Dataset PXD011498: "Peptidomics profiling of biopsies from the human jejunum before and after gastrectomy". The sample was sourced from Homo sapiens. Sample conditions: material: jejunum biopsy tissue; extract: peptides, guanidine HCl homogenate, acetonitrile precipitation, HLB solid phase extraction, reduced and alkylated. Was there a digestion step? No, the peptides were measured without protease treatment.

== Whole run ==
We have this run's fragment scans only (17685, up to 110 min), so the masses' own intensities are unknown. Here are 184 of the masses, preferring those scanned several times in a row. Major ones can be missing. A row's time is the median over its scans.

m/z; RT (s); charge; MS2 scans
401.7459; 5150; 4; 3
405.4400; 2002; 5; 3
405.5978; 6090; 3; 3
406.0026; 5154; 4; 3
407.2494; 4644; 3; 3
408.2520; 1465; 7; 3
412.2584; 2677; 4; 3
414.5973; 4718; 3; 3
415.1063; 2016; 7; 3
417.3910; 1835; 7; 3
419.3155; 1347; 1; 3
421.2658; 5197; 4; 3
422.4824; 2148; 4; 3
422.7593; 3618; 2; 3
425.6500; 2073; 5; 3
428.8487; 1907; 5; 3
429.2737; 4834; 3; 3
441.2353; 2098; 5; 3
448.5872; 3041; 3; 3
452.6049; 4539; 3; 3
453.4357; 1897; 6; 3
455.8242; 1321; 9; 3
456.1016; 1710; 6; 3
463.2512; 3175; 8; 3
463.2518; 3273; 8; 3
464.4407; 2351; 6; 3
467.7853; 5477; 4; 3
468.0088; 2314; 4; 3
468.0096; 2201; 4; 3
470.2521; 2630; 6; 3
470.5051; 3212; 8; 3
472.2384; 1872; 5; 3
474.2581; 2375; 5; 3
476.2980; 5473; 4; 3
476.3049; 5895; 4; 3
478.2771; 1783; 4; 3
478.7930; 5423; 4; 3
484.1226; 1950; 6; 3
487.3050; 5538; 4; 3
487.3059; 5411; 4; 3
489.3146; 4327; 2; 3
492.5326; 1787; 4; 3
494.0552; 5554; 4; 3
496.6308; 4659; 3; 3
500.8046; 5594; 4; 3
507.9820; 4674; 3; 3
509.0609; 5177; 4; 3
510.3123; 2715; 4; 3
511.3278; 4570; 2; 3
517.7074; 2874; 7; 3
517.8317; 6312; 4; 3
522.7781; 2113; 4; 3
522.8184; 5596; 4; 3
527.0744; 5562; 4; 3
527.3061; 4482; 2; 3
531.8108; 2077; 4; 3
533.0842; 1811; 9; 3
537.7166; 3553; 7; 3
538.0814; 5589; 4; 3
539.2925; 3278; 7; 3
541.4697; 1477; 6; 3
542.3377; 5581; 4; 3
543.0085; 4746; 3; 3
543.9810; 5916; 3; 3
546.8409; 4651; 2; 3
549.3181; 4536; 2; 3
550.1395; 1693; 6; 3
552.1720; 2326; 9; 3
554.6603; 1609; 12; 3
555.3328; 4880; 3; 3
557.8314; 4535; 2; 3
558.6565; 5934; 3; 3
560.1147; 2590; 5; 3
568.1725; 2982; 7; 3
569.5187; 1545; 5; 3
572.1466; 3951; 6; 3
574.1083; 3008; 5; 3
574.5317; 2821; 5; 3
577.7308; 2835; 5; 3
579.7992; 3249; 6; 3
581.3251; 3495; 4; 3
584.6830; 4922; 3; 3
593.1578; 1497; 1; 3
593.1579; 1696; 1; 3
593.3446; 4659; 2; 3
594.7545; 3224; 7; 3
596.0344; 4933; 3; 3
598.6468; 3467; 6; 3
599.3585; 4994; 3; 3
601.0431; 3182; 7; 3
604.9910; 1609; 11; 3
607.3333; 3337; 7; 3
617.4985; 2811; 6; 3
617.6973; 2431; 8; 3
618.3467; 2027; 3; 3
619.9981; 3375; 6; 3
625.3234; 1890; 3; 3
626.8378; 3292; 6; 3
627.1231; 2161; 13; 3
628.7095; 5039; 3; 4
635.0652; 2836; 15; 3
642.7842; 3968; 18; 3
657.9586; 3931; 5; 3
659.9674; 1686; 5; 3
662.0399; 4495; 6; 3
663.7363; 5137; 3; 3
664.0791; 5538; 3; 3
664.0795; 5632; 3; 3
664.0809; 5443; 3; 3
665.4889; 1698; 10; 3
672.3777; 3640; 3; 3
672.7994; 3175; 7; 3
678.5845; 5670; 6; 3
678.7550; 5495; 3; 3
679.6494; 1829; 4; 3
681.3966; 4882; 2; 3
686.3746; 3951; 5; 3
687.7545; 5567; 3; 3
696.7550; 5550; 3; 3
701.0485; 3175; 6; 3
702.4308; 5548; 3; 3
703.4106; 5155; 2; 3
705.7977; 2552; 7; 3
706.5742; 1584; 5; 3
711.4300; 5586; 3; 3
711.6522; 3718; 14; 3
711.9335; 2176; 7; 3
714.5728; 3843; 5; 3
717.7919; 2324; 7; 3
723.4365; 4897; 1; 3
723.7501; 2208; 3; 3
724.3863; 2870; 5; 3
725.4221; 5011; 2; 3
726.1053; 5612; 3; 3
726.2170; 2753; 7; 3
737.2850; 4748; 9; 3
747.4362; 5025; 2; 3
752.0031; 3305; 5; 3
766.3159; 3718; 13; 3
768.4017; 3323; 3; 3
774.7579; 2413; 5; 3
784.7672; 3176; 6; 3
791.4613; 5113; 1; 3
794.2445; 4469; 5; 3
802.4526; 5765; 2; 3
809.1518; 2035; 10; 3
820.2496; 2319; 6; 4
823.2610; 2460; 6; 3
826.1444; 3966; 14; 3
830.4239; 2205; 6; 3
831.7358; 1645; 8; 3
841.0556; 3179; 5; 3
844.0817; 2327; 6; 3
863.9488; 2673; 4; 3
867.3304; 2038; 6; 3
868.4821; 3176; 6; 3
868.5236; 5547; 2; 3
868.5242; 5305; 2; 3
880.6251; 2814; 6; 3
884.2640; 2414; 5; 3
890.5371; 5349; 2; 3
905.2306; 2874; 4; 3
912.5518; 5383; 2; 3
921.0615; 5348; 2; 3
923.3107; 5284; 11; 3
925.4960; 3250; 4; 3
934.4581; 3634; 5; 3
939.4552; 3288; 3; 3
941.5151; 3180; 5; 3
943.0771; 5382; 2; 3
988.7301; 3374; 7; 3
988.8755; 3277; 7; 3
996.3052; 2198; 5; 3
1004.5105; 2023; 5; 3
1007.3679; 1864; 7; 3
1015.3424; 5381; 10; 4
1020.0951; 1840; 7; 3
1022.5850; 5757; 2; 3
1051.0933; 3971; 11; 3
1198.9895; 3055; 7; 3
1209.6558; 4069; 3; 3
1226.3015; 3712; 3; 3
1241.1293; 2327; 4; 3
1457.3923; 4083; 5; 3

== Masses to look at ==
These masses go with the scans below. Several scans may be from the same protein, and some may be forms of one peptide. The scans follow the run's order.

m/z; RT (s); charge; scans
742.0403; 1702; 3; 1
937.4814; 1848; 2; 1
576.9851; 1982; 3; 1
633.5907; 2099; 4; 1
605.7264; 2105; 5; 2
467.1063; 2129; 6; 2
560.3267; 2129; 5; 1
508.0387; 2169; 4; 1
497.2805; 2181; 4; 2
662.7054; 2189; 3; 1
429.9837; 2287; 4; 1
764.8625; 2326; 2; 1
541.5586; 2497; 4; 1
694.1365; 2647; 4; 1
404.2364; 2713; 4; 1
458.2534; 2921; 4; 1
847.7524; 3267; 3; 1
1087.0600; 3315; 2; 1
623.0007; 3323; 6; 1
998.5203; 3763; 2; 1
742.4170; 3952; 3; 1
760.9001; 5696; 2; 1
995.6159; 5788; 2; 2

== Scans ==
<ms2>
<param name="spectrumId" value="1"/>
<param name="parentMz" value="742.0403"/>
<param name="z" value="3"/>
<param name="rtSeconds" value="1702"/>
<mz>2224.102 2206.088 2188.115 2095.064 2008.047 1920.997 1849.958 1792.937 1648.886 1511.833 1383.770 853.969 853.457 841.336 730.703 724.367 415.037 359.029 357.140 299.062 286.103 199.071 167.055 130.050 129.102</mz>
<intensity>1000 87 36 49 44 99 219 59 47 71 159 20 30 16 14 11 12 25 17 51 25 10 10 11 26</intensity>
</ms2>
Peak assignments: {"y13": 1383.77, "y14": 1511.83, "y15": 1648.89, "y16++": 853.46, "y17": 1792.94, "y18": 1849.96, "y19": 1921.00, "y20": 2008.05, "y21": 2095.06, "b1": 130.05, "b9": 841.34, "b2-H2O": 199.07, "b3-H2O": 286.10, "prec": 2224.10}
Interpretation: (+42.01)-SSSAGSGHQPSQSRAIPTRTVA
P(correct): 90%

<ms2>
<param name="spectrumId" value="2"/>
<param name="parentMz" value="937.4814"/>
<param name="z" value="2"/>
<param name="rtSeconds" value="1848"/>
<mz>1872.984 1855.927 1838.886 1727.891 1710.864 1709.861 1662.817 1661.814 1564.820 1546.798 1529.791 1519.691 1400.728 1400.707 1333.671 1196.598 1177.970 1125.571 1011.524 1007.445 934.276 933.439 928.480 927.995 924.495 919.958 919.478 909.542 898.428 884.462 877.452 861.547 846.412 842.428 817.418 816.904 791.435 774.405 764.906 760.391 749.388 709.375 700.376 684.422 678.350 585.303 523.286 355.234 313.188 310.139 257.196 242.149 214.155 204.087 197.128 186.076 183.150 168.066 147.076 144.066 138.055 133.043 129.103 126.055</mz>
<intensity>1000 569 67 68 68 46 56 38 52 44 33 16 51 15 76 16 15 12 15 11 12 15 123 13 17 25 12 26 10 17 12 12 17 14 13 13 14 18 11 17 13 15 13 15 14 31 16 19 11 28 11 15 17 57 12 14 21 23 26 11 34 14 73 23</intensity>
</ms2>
Peak assignments: {"y1": 147.08, "y2": 310.14, "y4": 585.30, "y7": 924.50, "y8": 1011.52, "y9": 1125.57, "y10": 1196.60, "y11": 1333.67, "y14++": 816.90, "b2": 242.15, "b3": 355.23, "b6": 678.35, "b7": 749.39, "b13++": 709.38, "b14": 1564.82, "b15": 1727.89, "b5-H2O": 523.29, "b8-NH3": 846.41, "b9-NH3": 933.44, "b13-NH3": 1400.73, "b13-H2O++": 700.38, "b14-H2O": 1546.80, "b14-NH3++": 774.41, "b15-H2O": 1709.86, "b15-NH3": 1710.86, "a2": 214.16, "prec-H2O++": 928.48}
Interpretation: QLLADHANSPNKKFYQ
P(correct): 99%

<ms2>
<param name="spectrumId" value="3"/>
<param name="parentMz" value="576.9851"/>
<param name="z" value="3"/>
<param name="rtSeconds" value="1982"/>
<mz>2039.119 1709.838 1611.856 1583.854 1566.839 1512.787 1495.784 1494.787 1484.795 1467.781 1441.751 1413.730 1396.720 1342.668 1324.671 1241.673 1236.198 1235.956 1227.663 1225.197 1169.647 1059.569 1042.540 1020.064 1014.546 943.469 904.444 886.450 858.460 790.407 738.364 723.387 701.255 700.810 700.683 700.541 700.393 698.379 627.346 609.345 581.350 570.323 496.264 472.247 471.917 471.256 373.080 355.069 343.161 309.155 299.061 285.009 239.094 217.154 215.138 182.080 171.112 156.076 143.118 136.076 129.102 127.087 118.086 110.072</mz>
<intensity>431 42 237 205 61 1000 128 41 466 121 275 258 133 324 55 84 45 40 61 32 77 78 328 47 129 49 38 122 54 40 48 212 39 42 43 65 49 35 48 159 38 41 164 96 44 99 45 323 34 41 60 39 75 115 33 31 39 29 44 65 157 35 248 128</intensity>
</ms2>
Peak assignments: {"y1": 118.09, "y2": 217.15, "b4": 496.26, "b5": 609.35, "b6": 723.39, "b7": 886.45, "b8": 943.47, "b9": 1042.54, "b11": 1227.66, "b13": 1441.75, "b14": 1512.79, "b15": 1611.86, "b12-H2O": 1324.67, "b14-H2O": 1494.79, "a5": 581.35, "a7": 858.46, "a9": 1014.55, "a14": 1484.80, "a15": 1583.85, "internal VA-CO": 143.12, "internal VA": 171.11, "internal GDVA": 343.16, "Imm-H": 110.07, "Imm-Y": 136.08}
Interpretation: TRTHINYGVKGDVAVV
P(correct): 99%

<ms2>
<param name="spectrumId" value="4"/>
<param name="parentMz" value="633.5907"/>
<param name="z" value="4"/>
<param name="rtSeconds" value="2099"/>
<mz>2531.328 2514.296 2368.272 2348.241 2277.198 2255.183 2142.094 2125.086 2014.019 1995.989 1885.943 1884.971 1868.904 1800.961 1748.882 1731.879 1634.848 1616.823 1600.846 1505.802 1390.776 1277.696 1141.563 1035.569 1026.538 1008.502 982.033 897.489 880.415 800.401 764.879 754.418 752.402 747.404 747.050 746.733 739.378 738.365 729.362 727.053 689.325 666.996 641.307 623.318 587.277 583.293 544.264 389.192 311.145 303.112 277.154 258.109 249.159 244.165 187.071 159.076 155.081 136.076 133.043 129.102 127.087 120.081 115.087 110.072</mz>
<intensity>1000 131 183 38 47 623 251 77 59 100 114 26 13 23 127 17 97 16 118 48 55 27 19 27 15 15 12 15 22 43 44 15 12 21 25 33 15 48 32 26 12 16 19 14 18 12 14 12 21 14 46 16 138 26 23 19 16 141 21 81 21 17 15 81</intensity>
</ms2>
Peak assignments: {"y8": 1035.57, "y10": 1277.70, "y11": 1390.78, "y12": 1505.80, "y13": 1634.85, "y14": 1748.88, "y15": 1885.94, "y16": 2014.02, "y17": 2142.09, "y18": 2255.18, "y18+++": 752.40, "y19": 2368.27, "b2": 277.15, "b7": 897.49, "b8": 1026.54, "b9": 1141.56, "y13-H2O": 1616.82, "y14-NH3": 1731.88, "y15-NH3": 1868.90, "y16-H2O": 1995.99, "y17-NH3": 2125.09, "a2": 249.16, "prec": 2531.33, "Imm-H": 110.07, "Imm-Y": 136.08}
Interpretation: YLIKQHNEDILEYKRRNGLE
P(correct): 99%

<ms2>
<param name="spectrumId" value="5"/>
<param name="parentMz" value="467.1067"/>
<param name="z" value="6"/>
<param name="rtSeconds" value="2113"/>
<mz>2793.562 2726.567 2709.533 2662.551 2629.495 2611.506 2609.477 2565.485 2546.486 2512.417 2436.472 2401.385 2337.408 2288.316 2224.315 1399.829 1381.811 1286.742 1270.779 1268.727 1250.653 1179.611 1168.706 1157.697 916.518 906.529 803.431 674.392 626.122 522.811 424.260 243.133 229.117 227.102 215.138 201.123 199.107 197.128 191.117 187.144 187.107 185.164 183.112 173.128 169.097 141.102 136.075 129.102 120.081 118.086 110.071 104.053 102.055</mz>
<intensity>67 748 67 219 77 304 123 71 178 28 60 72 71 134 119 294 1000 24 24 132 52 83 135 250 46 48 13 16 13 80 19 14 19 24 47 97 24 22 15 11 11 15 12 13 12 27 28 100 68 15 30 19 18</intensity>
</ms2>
Peak assignments: {"y1": 118.09, "y4++": 229.12, "y19": 2288.32, "y20": 2401.39, "y22": 2629.50, "y23": 2726.57, "b2": 169.10, "b22": 2609.48, "y19-CH4SO": 2224.32, "y20-CH4SO": 2337.41, "y21-CH4SO": 2436.47, "y22-H2O": 2611.51, "y23-CH4SO": 2662.55, "y23-NH3": 2709.53, "a2": 141.10, "Imm-E": 102.06, "Imm-M": 104.05, "Imm-H": 110.07}
Interpretation: APEVLPKPRM(+15.99)RGLLARRLRNHMAV
P(correct): 45%
Next best: APEVLPKPRMRGLLARRLRNHM(+15.99)AV, 45%

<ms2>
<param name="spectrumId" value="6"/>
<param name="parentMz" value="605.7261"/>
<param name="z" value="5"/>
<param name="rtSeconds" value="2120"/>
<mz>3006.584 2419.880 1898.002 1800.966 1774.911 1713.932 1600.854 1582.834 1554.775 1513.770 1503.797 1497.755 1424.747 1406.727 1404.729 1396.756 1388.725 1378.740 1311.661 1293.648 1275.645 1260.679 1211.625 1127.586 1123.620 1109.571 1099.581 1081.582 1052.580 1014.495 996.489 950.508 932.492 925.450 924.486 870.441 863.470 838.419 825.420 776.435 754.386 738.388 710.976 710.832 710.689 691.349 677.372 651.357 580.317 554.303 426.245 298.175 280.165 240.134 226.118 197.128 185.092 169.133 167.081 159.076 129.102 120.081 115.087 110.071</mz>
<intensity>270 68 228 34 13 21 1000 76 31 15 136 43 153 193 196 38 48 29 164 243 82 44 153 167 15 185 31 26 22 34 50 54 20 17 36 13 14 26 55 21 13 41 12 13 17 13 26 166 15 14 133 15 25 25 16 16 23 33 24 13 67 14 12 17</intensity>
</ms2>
Peak assignments: {"y12": 1600.85, "y13": 1713.93, "y14": 1800.97, "b11": 1311.66, "b12": 1424.75, "y12-H2O": 1582.83, "b3-H2O++": 169.13, "b11-H2O": 1293.65, "b12-H2O": 1406.73, "a12": 1396.76, "Imm-H": 110.07}
Interpretation: KLIM(+15.99)EYLPYGSLRDYLQKHKERID
P(correct): 40%
Next best: DGKAHFLQLRKDFDQKRATIQFHQP, 15%; another sequence or form, 45%

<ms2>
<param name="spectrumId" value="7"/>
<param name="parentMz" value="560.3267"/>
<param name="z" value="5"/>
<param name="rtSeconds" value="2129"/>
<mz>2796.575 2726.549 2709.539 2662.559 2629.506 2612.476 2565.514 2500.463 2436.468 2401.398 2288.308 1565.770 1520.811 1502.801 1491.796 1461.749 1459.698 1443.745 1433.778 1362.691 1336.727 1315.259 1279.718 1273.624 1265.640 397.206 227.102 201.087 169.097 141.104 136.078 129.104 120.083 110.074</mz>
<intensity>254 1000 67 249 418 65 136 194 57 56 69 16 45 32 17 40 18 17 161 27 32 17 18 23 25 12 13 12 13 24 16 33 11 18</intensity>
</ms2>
Peak assignments: {"y19": 2288.31, "y20": 2401.40, "y21": 2500.46, "y22": 2629.51, "y22++": 1315.26, "y23": 2726.55, "b2": 169.10, "b4": 397.21, "y21-CH4SO": 2436.47, "y22-CH4SO": 2565.51, "y22-NH3": 2612.48, "y23-CH4SO": 2662.56, "y23-NH3": 2709.54, "a2": 141.10, "internal PE": 227.10}
Interpretation: APEVLPKPRMRGLLARRLRNHM(+15.99)AV
P(correct): 30%
Next best: APEVLPKPRM(+15.99)RGLLARRLRNHMAV, 30%; another sequence or form, 40%

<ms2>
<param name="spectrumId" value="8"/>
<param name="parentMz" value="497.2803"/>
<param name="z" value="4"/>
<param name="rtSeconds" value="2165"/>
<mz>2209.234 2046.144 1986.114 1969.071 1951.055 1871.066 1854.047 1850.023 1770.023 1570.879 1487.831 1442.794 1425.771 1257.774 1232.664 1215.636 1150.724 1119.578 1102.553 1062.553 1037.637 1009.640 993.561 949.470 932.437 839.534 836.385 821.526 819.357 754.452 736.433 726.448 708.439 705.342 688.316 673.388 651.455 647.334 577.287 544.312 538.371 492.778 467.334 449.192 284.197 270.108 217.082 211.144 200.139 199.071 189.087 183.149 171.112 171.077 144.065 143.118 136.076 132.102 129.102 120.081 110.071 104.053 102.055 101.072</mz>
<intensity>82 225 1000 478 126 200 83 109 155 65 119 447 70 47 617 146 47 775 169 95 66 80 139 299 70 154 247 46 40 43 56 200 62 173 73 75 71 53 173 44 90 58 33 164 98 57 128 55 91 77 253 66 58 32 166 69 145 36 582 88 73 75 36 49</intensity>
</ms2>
Peak assignments: {"y3": 449.19, "y4": 577.29, "y5": 705.34, "y6": 836.39, "y7": 949.47, "y8": 1062.55, "y9": 1119.58, "y10": 1232.66, "y12": 1442.79, "y13": 1570.88, "y15": 1770.02, "y16": 1871.07, "b2": 217.08, "b5": 544.31, "b7": 754.45, "b10": 1037.64, "b11": 1150.72, "b16": 1854.05, "y5-NH3": 688.32, "y6-NH3": 819.36, "y7-NH3": 932.44, "y9-NH3": 1102.55, "y10-NH3": 1215.64, "y12-NH3": 1425.77, "b2-H2O": 199.07, "b3-H2O": 270.11, "b7-H2O": 736.43, "a2": 189.09, "a7": 726.45, "a10": 1009.64, "prec-H2O++++": 492.78, "internal IG-CO": 143.12, "internal IG": 171.11, "internal PI-CO": 183.15, "internal AK": 200.14, "internal PI": 211.14, "internal IIG": 284.20, "internal KKPI": 467.33, "Imm-Q": 101.07, "Imm-M": 104.05}
Interpretation: DTAKKPIIGILMQKC(+57.02)RN
P(correct): 99%

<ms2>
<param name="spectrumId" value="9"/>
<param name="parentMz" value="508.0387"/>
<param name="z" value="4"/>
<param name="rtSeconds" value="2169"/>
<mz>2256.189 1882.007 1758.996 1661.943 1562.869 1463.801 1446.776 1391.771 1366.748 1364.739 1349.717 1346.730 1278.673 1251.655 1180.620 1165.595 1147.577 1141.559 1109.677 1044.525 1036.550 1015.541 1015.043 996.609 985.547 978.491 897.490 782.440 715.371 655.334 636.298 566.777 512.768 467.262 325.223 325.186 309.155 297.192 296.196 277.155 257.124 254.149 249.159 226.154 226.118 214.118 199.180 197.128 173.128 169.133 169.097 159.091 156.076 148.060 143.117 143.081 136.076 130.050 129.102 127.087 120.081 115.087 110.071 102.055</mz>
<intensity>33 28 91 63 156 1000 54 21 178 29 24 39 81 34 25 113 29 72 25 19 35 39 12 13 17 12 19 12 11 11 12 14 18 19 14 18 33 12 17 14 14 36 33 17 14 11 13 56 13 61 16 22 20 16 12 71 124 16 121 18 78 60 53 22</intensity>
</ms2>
Peak assignments: {"y3++": 197.13, "y9": 1109.68, "y11": 1366.75, "y12": 1463.80, "y13": 1562.87, "y14": 1661.94, "y15": 1759.00, "b2": 143.08, "b3": 214.12, "b6": 467.26, "y11-NH3": 1349.72, "y12-NH3": 1446.78, "a2": 115.09, "internal AGP": 226.12, "internal GPV": 254.15, "internal PVV": 296.20, "internal AGPV": 325.19, "Imm-H": 110.07, "Imm-F": 120.08}
Interpretation: AAAGPVVPPC(+57.02)PGRIRHFKV
P(correct): 99%

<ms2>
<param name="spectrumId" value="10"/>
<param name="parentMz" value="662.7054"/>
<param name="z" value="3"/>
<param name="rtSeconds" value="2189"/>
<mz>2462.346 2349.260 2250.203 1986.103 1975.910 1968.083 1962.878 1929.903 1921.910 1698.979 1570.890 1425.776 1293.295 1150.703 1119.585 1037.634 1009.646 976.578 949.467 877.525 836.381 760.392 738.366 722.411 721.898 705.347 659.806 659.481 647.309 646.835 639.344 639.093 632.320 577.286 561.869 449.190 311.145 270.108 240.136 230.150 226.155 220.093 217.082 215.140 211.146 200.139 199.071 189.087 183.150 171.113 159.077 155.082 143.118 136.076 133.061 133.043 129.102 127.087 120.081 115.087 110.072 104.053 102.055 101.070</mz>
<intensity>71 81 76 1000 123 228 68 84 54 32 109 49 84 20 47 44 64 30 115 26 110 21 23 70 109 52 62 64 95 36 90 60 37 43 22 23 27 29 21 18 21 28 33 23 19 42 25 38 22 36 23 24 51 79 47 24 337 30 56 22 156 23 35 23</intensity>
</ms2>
Same neutral mass as scan 8, at another charge and at about the same time. The peaks in common include scan 8's b11, y3, y4, y5, y6, y7, y9 and y13.
Peak assignments: {"y1": 133.06, "y3": 449.19, "y4": 577.29, "y5": 705.35, "y6": 836.38, "y7": 949.47, "y9": 1119.59, "y12++": 721.90, "y13": 1570.89, "y14": 1698.98, "b2": 217.08, "b10": 1037.63, "b11": 1150.70, "y12-NH3": 1425.78, "b2-H2O": 199.07, "b3-H2O": 270.11, "a2": 189.09, "prec": 1986.10, "Imm-Q": 101.07, "Imm-M": 104.05, "Imm-C(cam)": 133.04}
Interpretation: DTAKKPIIGILMQKC(+57.02)RN
P(correct): 99%

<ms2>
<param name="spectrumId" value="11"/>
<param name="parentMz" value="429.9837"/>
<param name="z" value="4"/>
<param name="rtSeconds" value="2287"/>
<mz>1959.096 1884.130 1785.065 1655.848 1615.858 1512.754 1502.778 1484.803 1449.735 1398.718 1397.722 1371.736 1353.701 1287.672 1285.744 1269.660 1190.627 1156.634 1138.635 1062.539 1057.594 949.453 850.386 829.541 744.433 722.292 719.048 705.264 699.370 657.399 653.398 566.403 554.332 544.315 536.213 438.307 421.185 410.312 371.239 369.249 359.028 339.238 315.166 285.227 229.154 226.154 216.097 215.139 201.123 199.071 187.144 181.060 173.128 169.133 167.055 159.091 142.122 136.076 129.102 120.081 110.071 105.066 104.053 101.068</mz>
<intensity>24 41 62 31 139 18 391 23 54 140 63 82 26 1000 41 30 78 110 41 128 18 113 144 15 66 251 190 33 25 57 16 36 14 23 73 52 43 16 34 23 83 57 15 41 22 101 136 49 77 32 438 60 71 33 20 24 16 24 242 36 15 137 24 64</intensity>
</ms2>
Peak assignments: {"y3": 421.19, "y4": 536.21, "y5": 722.29, "y6": 850.39, "y7": 949.45, "y8": 1062.54, "y9": 1190.63, "y12": 1502.78, "y13": 1615.86, "b2": 215.14, "y5-NH3": 705.26, "y11-H2O": 1397.72, "y11-NH3": 1398.72, "y11-H2O++": 699.37, "a2": 187.14, "internal LS-CO": 173.13, "internal LS": 201.12, "internal SQ": 216.10, "internal PK": 226.15, "internal PKI": 339.24, "internal PKIV": 438.31, "internal PKIVK": 566.40, "Imm-M": 104.05, "Imm-W": 159.09}
Interpretation: TLSQPKIVKWDRDM
P(correct): 99%

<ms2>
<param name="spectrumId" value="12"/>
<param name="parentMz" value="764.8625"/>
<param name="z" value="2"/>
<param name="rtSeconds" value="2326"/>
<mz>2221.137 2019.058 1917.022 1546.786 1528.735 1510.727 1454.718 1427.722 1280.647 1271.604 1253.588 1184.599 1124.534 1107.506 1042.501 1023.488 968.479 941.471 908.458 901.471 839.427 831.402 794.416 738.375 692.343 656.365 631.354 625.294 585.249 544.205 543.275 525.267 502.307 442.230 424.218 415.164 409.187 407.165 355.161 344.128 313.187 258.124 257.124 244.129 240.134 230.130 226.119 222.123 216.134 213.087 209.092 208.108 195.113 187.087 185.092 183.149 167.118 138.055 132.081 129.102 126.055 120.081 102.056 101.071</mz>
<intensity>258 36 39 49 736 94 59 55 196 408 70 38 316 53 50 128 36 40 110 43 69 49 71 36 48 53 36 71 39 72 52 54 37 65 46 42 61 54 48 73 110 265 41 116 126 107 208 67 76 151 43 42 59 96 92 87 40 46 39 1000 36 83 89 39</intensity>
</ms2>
Peak assignments: {"y4": 502.31, "y5": 631.35, "y6": 794.42, "y7": 908.46, "y8": 1023.49, "y9": 1124.53, "y10": 1271.60, "b2": 258.12, "y1-H2O": 129.10, "y9-NH3": 1107.51, "y10-H2O": 1253.59, "a2": 230.13, "Imm-Q": 101.07, "Imm-E": 102.06, "Imm-F": 120.08}
Interpretation: AWFTDNYEQARK
P(correct): 99%

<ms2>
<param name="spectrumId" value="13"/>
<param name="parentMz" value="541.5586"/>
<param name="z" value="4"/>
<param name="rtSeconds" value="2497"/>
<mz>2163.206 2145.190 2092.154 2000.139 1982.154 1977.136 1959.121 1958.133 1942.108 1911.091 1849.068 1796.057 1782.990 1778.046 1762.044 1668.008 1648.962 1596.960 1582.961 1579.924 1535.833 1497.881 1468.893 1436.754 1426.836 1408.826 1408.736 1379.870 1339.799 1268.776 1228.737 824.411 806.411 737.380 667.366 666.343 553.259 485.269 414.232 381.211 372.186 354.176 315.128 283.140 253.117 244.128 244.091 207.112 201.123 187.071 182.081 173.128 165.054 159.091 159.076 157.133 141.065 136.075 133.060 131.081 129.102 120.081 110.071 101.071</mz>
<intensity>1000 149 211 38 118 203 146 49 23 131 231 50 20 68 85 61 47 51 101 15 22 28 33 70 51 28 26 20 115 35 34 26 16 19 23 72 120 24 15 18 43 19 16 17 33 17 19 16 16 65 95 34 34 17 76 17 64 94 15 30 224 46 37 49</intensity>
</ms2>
Peak assignments: {"y1": 182.08, "y2": 253.12, "y3": 381.21, "y5": 553.26, "y6": 666.34, "y7": 737.38, "y8": 824.41, "y15": 1648.96, "y16": 1762.04, "y17": 1849.07, "y18": 1977.14, "y19": 2092.15, "b2": 187.07, "b3": 315.13, "b12": 1339.80, "b13": 1426.84, "b14": 1497.88, "b17": 1782.99, "b18": 1911.09, "b19": 1982.15, "y8-H2O": 806.41, "y18-H2O": 1959.12, "b13-H2O": 1408.83, "a2": 159.08, "prec": 2163.21, "internal SI-CO": 173.13, "internal SI": 201.12, "internal DQ": 244.09, "internal DK": 244.13, "internal GDKA": 372.19, "internal LGDK": 414.23, "Imm-Q": 101.07, "Imm-Y": 136.08}
Interpretation: ADQSIKVRISLKSALGDKAY
P(correct): 99%

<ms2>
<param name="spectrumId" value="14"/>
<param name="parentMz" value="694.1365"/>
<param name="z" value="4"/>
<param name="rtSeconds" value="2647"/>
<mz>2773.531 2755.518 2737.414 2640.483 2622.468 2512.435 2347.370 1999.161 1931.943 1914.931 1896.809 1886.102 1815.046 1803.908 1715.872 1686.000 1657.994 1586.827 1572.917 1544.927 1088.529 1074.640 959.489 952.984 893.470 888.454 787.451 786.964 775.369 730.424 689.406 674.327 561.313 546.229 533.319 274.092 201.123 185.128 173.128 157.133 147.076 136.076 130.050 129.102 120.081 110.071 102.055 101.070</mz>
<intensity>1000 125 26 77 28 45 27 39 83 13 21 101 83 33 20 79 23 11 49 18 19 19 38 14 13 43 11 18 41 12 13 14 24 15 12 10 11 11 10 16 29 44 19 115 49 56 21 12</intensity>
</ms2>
Peak assignments: {"y4": 546.23, "y5": 674.33, "y6": 775.37, "y7": 888.45, "y8": 959.49, "y9": 1088.53, "b5": 561.31, "b6": 689.41, "b10": 1074.64, "b13++": 730.42, "b14": 1572.92, "b14++": 786.96, "b15": 1686.00, "b16": 1815.05, "b18": 1999.16, "b22": 2512.44, "b23": 2640.48, "b21-H2O": 2347.37, "b23-H2O": 2622.47, "a5": 533.32, "a14": 1544.93, "prec": 2773.53, "Imm-Q": 101.07, "Imm-E": 102.06, "Imm-H": 110.07, "Imm-F": 120.08, "Imm-Y": 136.08}
Interpretation: RAYGLKSGLKKQELLEALTKHFQD
P(correct): 99%

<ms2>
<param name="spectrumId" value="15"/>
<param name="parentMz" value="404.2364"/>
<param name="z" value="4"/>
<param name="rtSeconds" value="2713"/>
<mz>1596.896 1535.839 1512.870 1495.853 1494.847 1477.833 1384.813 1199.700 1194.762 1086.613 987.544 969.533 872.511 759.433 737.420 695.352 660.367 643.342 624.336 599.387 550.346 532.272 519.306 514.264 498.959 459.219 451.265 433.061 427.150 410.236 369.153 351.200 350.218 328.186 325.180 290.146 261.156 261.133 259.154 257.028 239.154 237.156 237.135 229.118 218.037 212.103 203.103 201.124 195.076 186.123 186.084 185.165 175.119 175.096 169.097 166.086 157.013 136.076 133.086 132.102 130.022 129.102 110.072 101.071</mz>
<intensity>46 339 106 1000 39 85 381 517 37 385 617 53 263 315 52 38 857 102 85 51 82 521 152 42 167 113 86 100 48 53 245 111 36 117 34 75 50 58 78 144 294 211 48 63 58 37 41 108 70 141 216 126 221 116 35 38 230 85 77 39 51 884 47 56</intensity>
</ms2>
Peak assignments: {"y1": 175.12, "y2": 290.15, "y4": 532.27, "y5": 660.37, "y6": 759.43, "y7": 872.51, "y8": 987.54, "y9": 1086.61, "y10": 1199.70, "y12": 1384.81, "y13": 1512.87, "y4-H2O": 514.26, "y5-NH3": 643.34, "y8-H2O": 969.53, "y13-NH3": 1495.85, "b2-H2O": 212.10, "internal GK": 186.12, "internal DL-CO": 201.12, "internal DL": 229.12, "internal IVD": 328.19, "Imm-Q": 101.07}
Interpretation: TQGKIVDLVKELDR
P(correct): 99%

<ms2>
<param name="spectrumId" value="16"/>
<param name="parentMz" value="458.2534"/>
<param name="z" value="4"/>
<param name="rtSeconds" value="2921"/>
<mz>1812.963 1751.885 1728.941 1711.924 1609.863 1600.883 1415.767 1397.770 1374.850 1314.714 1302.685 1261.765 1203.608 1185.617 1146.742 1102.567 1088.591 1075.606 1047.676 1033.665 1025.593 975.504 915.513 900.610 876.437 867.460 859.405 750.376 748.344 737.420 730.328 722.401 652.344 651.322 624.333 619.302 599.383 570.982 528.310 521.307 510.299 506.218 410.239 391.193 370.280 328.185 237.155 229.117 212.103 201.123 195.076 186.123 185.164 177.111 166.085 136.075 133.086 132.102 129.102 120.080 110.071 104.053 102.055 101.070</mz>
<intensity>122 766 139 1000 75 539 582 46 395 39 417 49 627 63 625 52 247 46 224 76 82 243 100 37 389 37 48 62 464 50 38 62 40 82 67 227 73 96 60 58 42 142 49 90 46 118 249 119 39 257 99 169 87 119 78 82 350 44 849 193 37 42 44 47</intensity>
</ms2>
Relative to scan 15, this peptide measures about 216.07 Da heavier. Shifted by that mass: that scan's y1 to 391.19 (y3 here), y2 to 506.22 (y4 here), y4 to 748.34 (y6 here), y5 to 876.44 (y7 here), y6 to 975.50 (y8 here).
Peak assignments: {"y3": 391.19, "y4": 506.22, "y5": 619.30, "y6": 748.34, "y7": 876.44, "y8": 975.50, "y9": 1088.59, "y10": 1203.61, "y11": 1302.69, "y12": 1415.77, "y14": 1600.88, "y15": 1728.94, "b5": 528.31, "b15+++": 570.98, "y1-H2O": 102.06, "y6-H2O": 730.33, "y7-NH3": 859.41, "y15-NH3": 1711.92, "b2-H2O": 212.10, "b5-H2O": 510.30, "internal GK": 186.12, "internal DL-CO": 201.12, "internal DL": 229.12, "internal IVD": 328.19, "Imm-Q": 101.07}
Interpretation: TQGKIVDLVKELDRDT
P(correct): 99%

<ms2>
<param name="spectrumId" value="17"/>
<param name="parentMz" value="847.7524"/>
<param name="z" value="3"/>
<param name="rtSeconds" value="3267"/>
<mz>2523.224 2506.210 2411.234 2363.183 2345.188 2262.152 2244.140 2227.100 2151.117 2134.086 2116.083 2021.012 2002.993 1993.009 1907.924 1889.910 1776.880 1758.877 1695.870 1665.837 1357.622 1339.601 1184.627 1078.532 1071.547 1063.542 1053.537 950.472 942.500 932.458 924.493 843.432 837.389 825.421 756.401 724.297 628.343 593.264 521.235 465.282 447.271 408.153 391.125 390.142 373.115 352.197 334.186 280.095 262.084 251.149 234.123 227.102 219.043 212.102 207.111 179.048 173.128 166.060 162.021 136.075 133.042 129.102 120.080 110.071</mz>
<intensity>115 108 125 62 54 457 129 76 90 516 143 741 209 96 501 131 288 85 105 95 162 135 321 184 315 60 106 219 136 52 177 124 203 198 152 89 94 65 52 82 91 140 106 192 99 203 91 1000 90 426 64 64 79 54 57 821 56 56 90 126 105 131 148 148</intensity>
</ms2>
Peak assignments: {"y1": 179.05, "y2": 280.10, "y3": 408.15, "y4": 521.24, "y11": 1357.62, "b2": 251.15, "b3": 352.20, "b4": 465.28, "b5": 628.34, "b6": 756.40, "b7": 843.43, "b8": 942.50, "b9": 1071.55, "b10": 1184.63, "b15": 1776.88, "b16": 1907.92, "b17": 2021.01, "b18": 2134.09, "b19": 2262.15, "b20": 2363.18, "y2-H2O": 262.08, "y3-H2O": 390.14, "y3-NH3": 391.13, "y11-H2O": 1339.60, "b3-H2O": 334.19, "b4-H2O": 447.27, "b7-H2O": 825.42, "b8-H2O": 924.49, "b9-H2O": 1053.54, "b15-H2O": 1758.88, "b16-H2O": 1889.91, "b17-H2O": 2002.99, "b18-H2O": 2116.08, "b19-H2O": 2244.14, "b20-H2O": 2345.19, "a17": 1993.01, "internal PE": 227.10, "internal PETHQ": 593.26, "Imm-H": 110.07, "Imm-C(cam)": 133.04, "Imm-Y": 136.08}
Interpretation: LHTIYQSVELPETHQMLLQTC(+57.02)
P(correct): 99%

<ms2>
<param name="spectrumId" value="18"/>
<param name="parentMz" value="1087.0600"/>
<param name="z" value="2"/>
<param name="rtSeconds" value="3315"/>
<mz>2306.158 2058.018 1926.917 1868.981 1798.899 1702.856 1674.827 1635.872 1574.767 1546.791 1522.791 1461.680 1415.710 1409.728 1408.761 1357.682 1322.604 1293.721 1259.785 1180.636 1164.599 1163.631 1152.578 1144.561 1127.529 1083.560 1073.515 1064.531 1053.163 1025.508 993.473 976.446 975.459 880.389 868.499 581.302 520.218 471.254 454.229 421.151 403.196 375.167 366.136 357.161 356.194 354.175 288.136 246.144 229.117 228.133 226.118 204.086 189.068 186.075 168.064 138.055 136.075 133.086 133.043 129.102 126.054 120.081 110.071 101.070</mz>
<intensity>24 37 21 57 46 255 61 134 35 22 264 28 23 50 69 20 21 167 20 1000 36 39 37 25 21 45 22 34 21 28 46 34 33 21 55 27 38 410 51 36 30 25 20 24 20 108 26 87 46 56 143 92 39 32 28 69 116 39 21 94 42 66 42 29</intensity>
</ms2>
Peak assignments: {"y2": 246.14, "y4": 471.25, "y7": 868.50, "y10": 1180.64, "y11": 1293.72, "y12": 1408.76, "y13": 1522.79, "y14": 1635.87, "b2": 189.07, "b3": 288.14, "b4": 375.17, "b8": 880.39, "b9": 993.47, "b15": 1702.86, "y2-H2O": 228.13, "y2-NH3": 229.12, "y3-H2O": 356.19, "y4-NH3": 454.23, "b4-H2O": 357.16, "b5-H2O": 520.22, "b9-H2O": 975.46, "b9-NH3": 976.45, "internal QP": 226.12, "internal QPQ": 354.18, "Imm-Q": 101.07, "Imm-Y": 136.08}
Interpretation: GMVSYLNDLPSQRIQPQQV
P(correct): 99%

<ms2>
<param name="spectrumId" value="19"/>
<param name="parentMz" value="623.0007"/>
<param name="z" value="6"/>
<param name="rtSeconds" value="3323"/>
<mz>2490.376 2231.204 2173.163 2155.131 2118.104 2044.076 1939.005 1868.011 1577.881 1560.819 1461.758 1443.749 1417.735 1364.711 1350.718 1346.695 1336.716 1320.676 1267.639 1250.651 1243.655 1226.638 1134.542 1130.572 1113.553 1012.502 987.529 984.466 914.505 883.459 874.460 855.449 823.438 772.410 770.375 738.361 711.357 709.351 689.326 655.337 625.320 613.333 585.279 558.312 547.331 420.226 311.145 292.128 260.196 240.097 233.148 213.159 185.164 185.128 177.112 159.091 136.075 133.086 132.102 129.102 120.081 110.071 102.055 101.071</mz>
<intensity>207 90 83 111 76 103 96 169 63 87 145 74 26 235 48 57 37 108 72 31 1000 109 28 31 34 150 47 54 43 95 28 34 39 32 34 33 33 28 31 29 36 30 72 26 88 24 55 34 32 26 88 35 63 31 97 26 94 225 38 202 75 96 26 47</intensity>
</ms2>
Peak assignments: no assignments
Interpretation: none found

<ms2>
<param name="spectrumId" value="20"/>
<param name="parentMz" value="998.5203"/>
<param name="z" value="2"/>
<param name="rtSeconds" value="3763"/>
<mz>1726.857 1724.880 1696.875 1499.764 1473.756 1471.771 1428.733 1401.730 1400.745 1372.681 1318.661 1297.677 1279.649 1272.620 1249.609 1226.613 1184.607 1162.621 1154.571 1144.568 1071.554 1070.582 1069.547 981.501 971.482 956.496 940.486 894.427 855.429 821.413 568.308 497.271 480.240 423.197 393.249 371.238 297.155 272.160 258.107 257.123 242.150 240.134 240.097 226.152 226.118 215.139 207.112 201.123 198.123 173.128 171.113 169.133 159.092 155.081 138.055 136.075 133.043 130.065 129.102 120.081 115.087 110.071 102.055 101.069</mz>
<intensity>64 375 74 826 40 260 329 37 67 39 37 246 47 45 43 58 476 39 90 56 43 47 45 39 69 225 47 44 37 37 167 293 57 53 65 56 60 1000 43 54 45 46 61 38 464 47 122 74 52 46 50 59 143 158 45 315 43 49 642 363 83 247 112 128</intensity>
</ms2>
Peak assignments: {"y3": 272.16, "y5": 497.27, "y6": 568.31, "y16": 1696.88, "b8": 956.50, "b10": 1184.61, "b11": 1297.68, "b12": 1428.73, "b13": 1499.76, "b15": 1724.88, "y5-NH3": 480.24, "a13": 1471.77, "internal PG": 155.08, "internal LS-CO": 173.13, "internal PQ-CO": 198.12, "internal LS": 201.12, "internal PQ": 226.12, "internal APQ": 297.16, "Imm-W": 159.09}
Interpretation: WLARNLSDIDLMAPQPGV
P(correct): 90%

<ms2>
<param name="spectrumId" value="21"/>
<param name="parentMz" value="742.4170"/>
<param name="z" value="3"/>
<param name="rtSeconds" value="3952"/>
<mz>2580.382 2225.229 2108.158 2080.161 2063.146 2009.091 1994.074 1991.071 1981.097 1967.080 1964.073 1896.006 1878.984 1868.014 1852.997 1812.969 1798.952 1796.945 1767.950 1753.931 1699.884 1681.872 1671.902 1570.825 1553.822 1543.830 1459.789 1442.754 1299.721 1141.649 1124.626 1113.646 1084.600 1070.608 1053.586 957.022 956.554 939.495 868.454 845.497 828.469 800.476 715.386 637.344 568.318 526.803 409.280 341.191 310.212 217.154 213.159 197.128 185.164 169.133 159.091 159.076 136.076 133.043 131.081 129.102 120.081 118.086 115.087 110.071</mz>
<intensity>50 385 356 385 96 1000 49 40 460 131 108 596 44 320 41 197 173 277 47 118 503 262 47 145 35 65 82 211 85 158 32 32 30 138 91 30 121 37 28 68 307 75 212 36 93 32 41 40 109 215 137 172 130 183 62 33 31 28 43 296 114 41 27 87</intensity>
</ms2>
Peak assignments: {"y1": 118.09, "y2": 217.15, "y9": 1084.60, "b3": 341.19, "b6": 568.32, "b7": 715.39, "b8": 828.47, "b10": 1070.61, "b11": 1141.65, "b13": 1442.75, "b15": 1699.88, "b16": 1796.95, "b17": 1896.01, "b18": 2009.09, "b19": 2108.16, "y17-NH3": 1868.01, "b10-NH3": 1053.59, "b10-H2O++": 526.80, "b11-NH3": 1124.63, "b14-NH3": 1553.82, "b15-H2O": 1681.87, "b17-NH3": 1878.98, "b17-H2O++": 939.50, "b18-H2O": 1991.07, "a8": 800.48, "a11": 1113.65, "a18": 1981.10, "a19": 2080.16, "prec": 2225.23, "internal PV-CO": 169.13, "internal VL-CO": 185.16, "internal PV": 197.13, "internal VL": 213.16, "internal PVL": 310.21, "internal PVLV": 409.28, "Imm-F": 120.08, "Imm-W": 159.09}
Interpretation: (+42.01)-AARVGAFLKNAWDKEPVLVV
P(correct): 99%

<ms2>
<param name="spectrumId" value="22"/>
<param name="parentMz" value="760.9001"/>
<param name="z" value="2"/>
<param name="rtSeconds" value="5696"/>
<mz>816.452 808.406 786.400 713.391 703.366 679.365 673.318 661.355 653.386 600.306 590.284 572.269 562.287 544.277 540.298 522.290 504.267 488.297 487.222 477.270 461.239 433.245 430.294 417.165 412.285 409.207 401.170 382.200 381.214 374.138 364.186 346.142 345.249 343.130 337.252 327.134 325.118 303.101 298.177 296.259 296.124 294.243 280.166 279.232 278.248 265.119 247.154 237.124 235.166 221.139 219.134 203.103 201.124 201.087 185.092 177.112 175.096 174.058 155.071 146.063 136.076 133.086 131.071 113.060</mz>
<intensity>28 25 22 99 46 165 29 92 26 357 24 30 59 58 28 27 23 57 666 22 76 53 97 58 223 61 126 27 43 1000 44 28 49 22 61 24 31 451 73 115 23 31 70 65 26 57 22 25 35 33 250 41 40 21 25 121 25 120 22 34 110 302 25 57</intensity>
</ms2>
Peak assignments: {"y2": 219.13, "y3": 382.20, "y6": 679.37, "y7": 808.41, "b1": 174.06, "b2": 303.10, "b3": 374.14, "b4": 487.22, "b5": 600.31, "b6": 713.39, "y2-H2O": 201.12, "y3-H2O": 364.19, "y4-H2O": 477.27, "y6-H2O": 661.36, "a1": 146.06, "a3": 346.14, "internal PS": 185.09, "internal EA": 201.09, "internal YT-CO": 237.12, "internal YT": 265.12, "internal PSL-H2O": 280.17, "internal PSL": 298.18, "internal PSLY": 461.24, "internal PSLYT": 562.29, "Imm-Y": 136.08}
Interpretation: (+42.01)-MEALILEPSLYTV
P(correct): 99%

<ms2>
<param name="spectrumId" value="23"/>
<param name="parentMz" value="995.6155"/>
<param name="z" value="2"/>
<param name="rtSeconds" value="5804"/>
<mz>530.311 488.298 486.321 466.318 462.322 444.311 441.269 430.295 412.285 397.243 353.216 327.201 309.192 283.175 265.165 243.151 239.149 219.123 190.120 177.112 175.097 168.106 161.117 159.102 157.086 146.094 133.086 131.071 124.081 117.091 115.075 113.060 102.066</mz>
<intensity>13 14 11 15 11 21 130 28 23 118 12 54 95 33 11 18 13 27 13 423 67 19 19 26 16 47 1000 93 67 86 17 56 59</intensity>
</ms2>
Peak assignments: no assignments
Interpretation: unknown

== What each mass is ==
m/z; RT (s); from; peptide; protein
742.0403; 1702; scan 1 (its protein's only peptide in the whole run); (+42.01)-SSSAGSGHQPSQSRAIPTRTVA; EIF4EBP2 (rests on one peptide)
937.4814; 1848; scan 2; QLLADHANSPNKKFYQ; HADHA
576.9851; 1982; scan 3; TRTHINYGVKGDVAVV; HADHA
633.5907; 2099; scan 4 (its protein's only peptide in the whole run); YLIKQHNEDILEYKRRNGLE; NDUFC1 (rests on one peptide)
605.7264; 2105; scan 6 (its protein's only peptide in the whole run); KLIM(+15.99)EYLPYGSLRDYLQKHKERID (only a guess); JAK2, if the peptide is right (rests on one peptide)
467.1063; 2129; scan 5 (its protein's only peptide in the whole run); APEVLPKPRM(+15.99)RGLLARRLRNHMAV (site uncertain); COX6C (rests on one peptide)
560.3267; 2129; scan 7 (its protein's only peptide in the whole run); APEVLPKPRMRGLLARRLRNHM(+15.99)AV (only a guess); COX6C, if the peptide is right (rests on one peptide)
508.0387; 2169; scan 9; AAAGPVVPPC(+57.02)PGRIRHFKV; AHSG
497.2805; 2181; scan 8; DTAKKPIIGILMQKC(+57.02)RN; GGH
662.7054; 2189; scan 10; DTAKKPIIGILMQKC(+57.02)RN; GGH
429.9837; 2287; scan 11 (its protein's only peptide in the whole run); TLSQPKIVKWDRDM; B2M (rests on one peptide)
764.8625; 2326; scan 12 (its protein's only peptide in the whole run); AWFTDNYEQARK; GFUS (rests on one peptide)
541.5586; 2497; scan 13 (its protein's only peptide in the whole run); ADQSIKVRISLKSALGDKAY; ACE2 (rests on one peptide)
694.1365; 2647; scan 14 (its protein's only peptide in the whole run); RAYGLKSGLKKQELLEALTKHFQD; XRCC6 (rests on one peptide)
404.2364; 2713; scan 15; TQGKIVDLVKELDR; SERPINA1
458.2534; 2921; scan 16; TQGKIVDLVKELDRDT; SERPINA1
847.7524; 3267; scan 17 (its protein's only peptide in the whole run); LHTIYQSVELPETHQMLLQTC(+57.02); ACADS (rests on one peptide)
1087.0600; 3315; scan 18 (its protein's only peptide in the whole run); GMVSYLNDLPSQRIQPQQV; ACOX1 (rests on one peptide)
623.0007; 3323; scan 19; unassigned; -
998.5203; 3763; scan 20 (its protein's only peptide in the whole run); WLARNLSDIDLMAPQPGV; TOMM6 (rests on one peptide)
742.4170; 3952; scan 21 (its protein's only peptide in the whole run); (+42.01)-AARVGAFLKNAWDKEPVLVV; NDUFA3 (rests on one peptide)
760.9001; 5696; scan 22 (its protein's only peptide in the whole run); (+42.01)-MEALILEPSLYTV; COPZ1 (rests on one peptide)
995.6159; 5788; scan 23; unassigned; -

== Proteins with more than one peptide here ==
- Scans 2 and 3: 2 peptides of Trifunctional enzyme subunit alpha, mitochondrial (HADHA, P40939). These scans cover residues 37-52 and 748-763 of its 763 residues.
- Scans 15 and 16: 2 peptides of Alpha-1-antitrypsin (SERPINA1, P01009). These scans cover residues 189-204 of its 418 residues.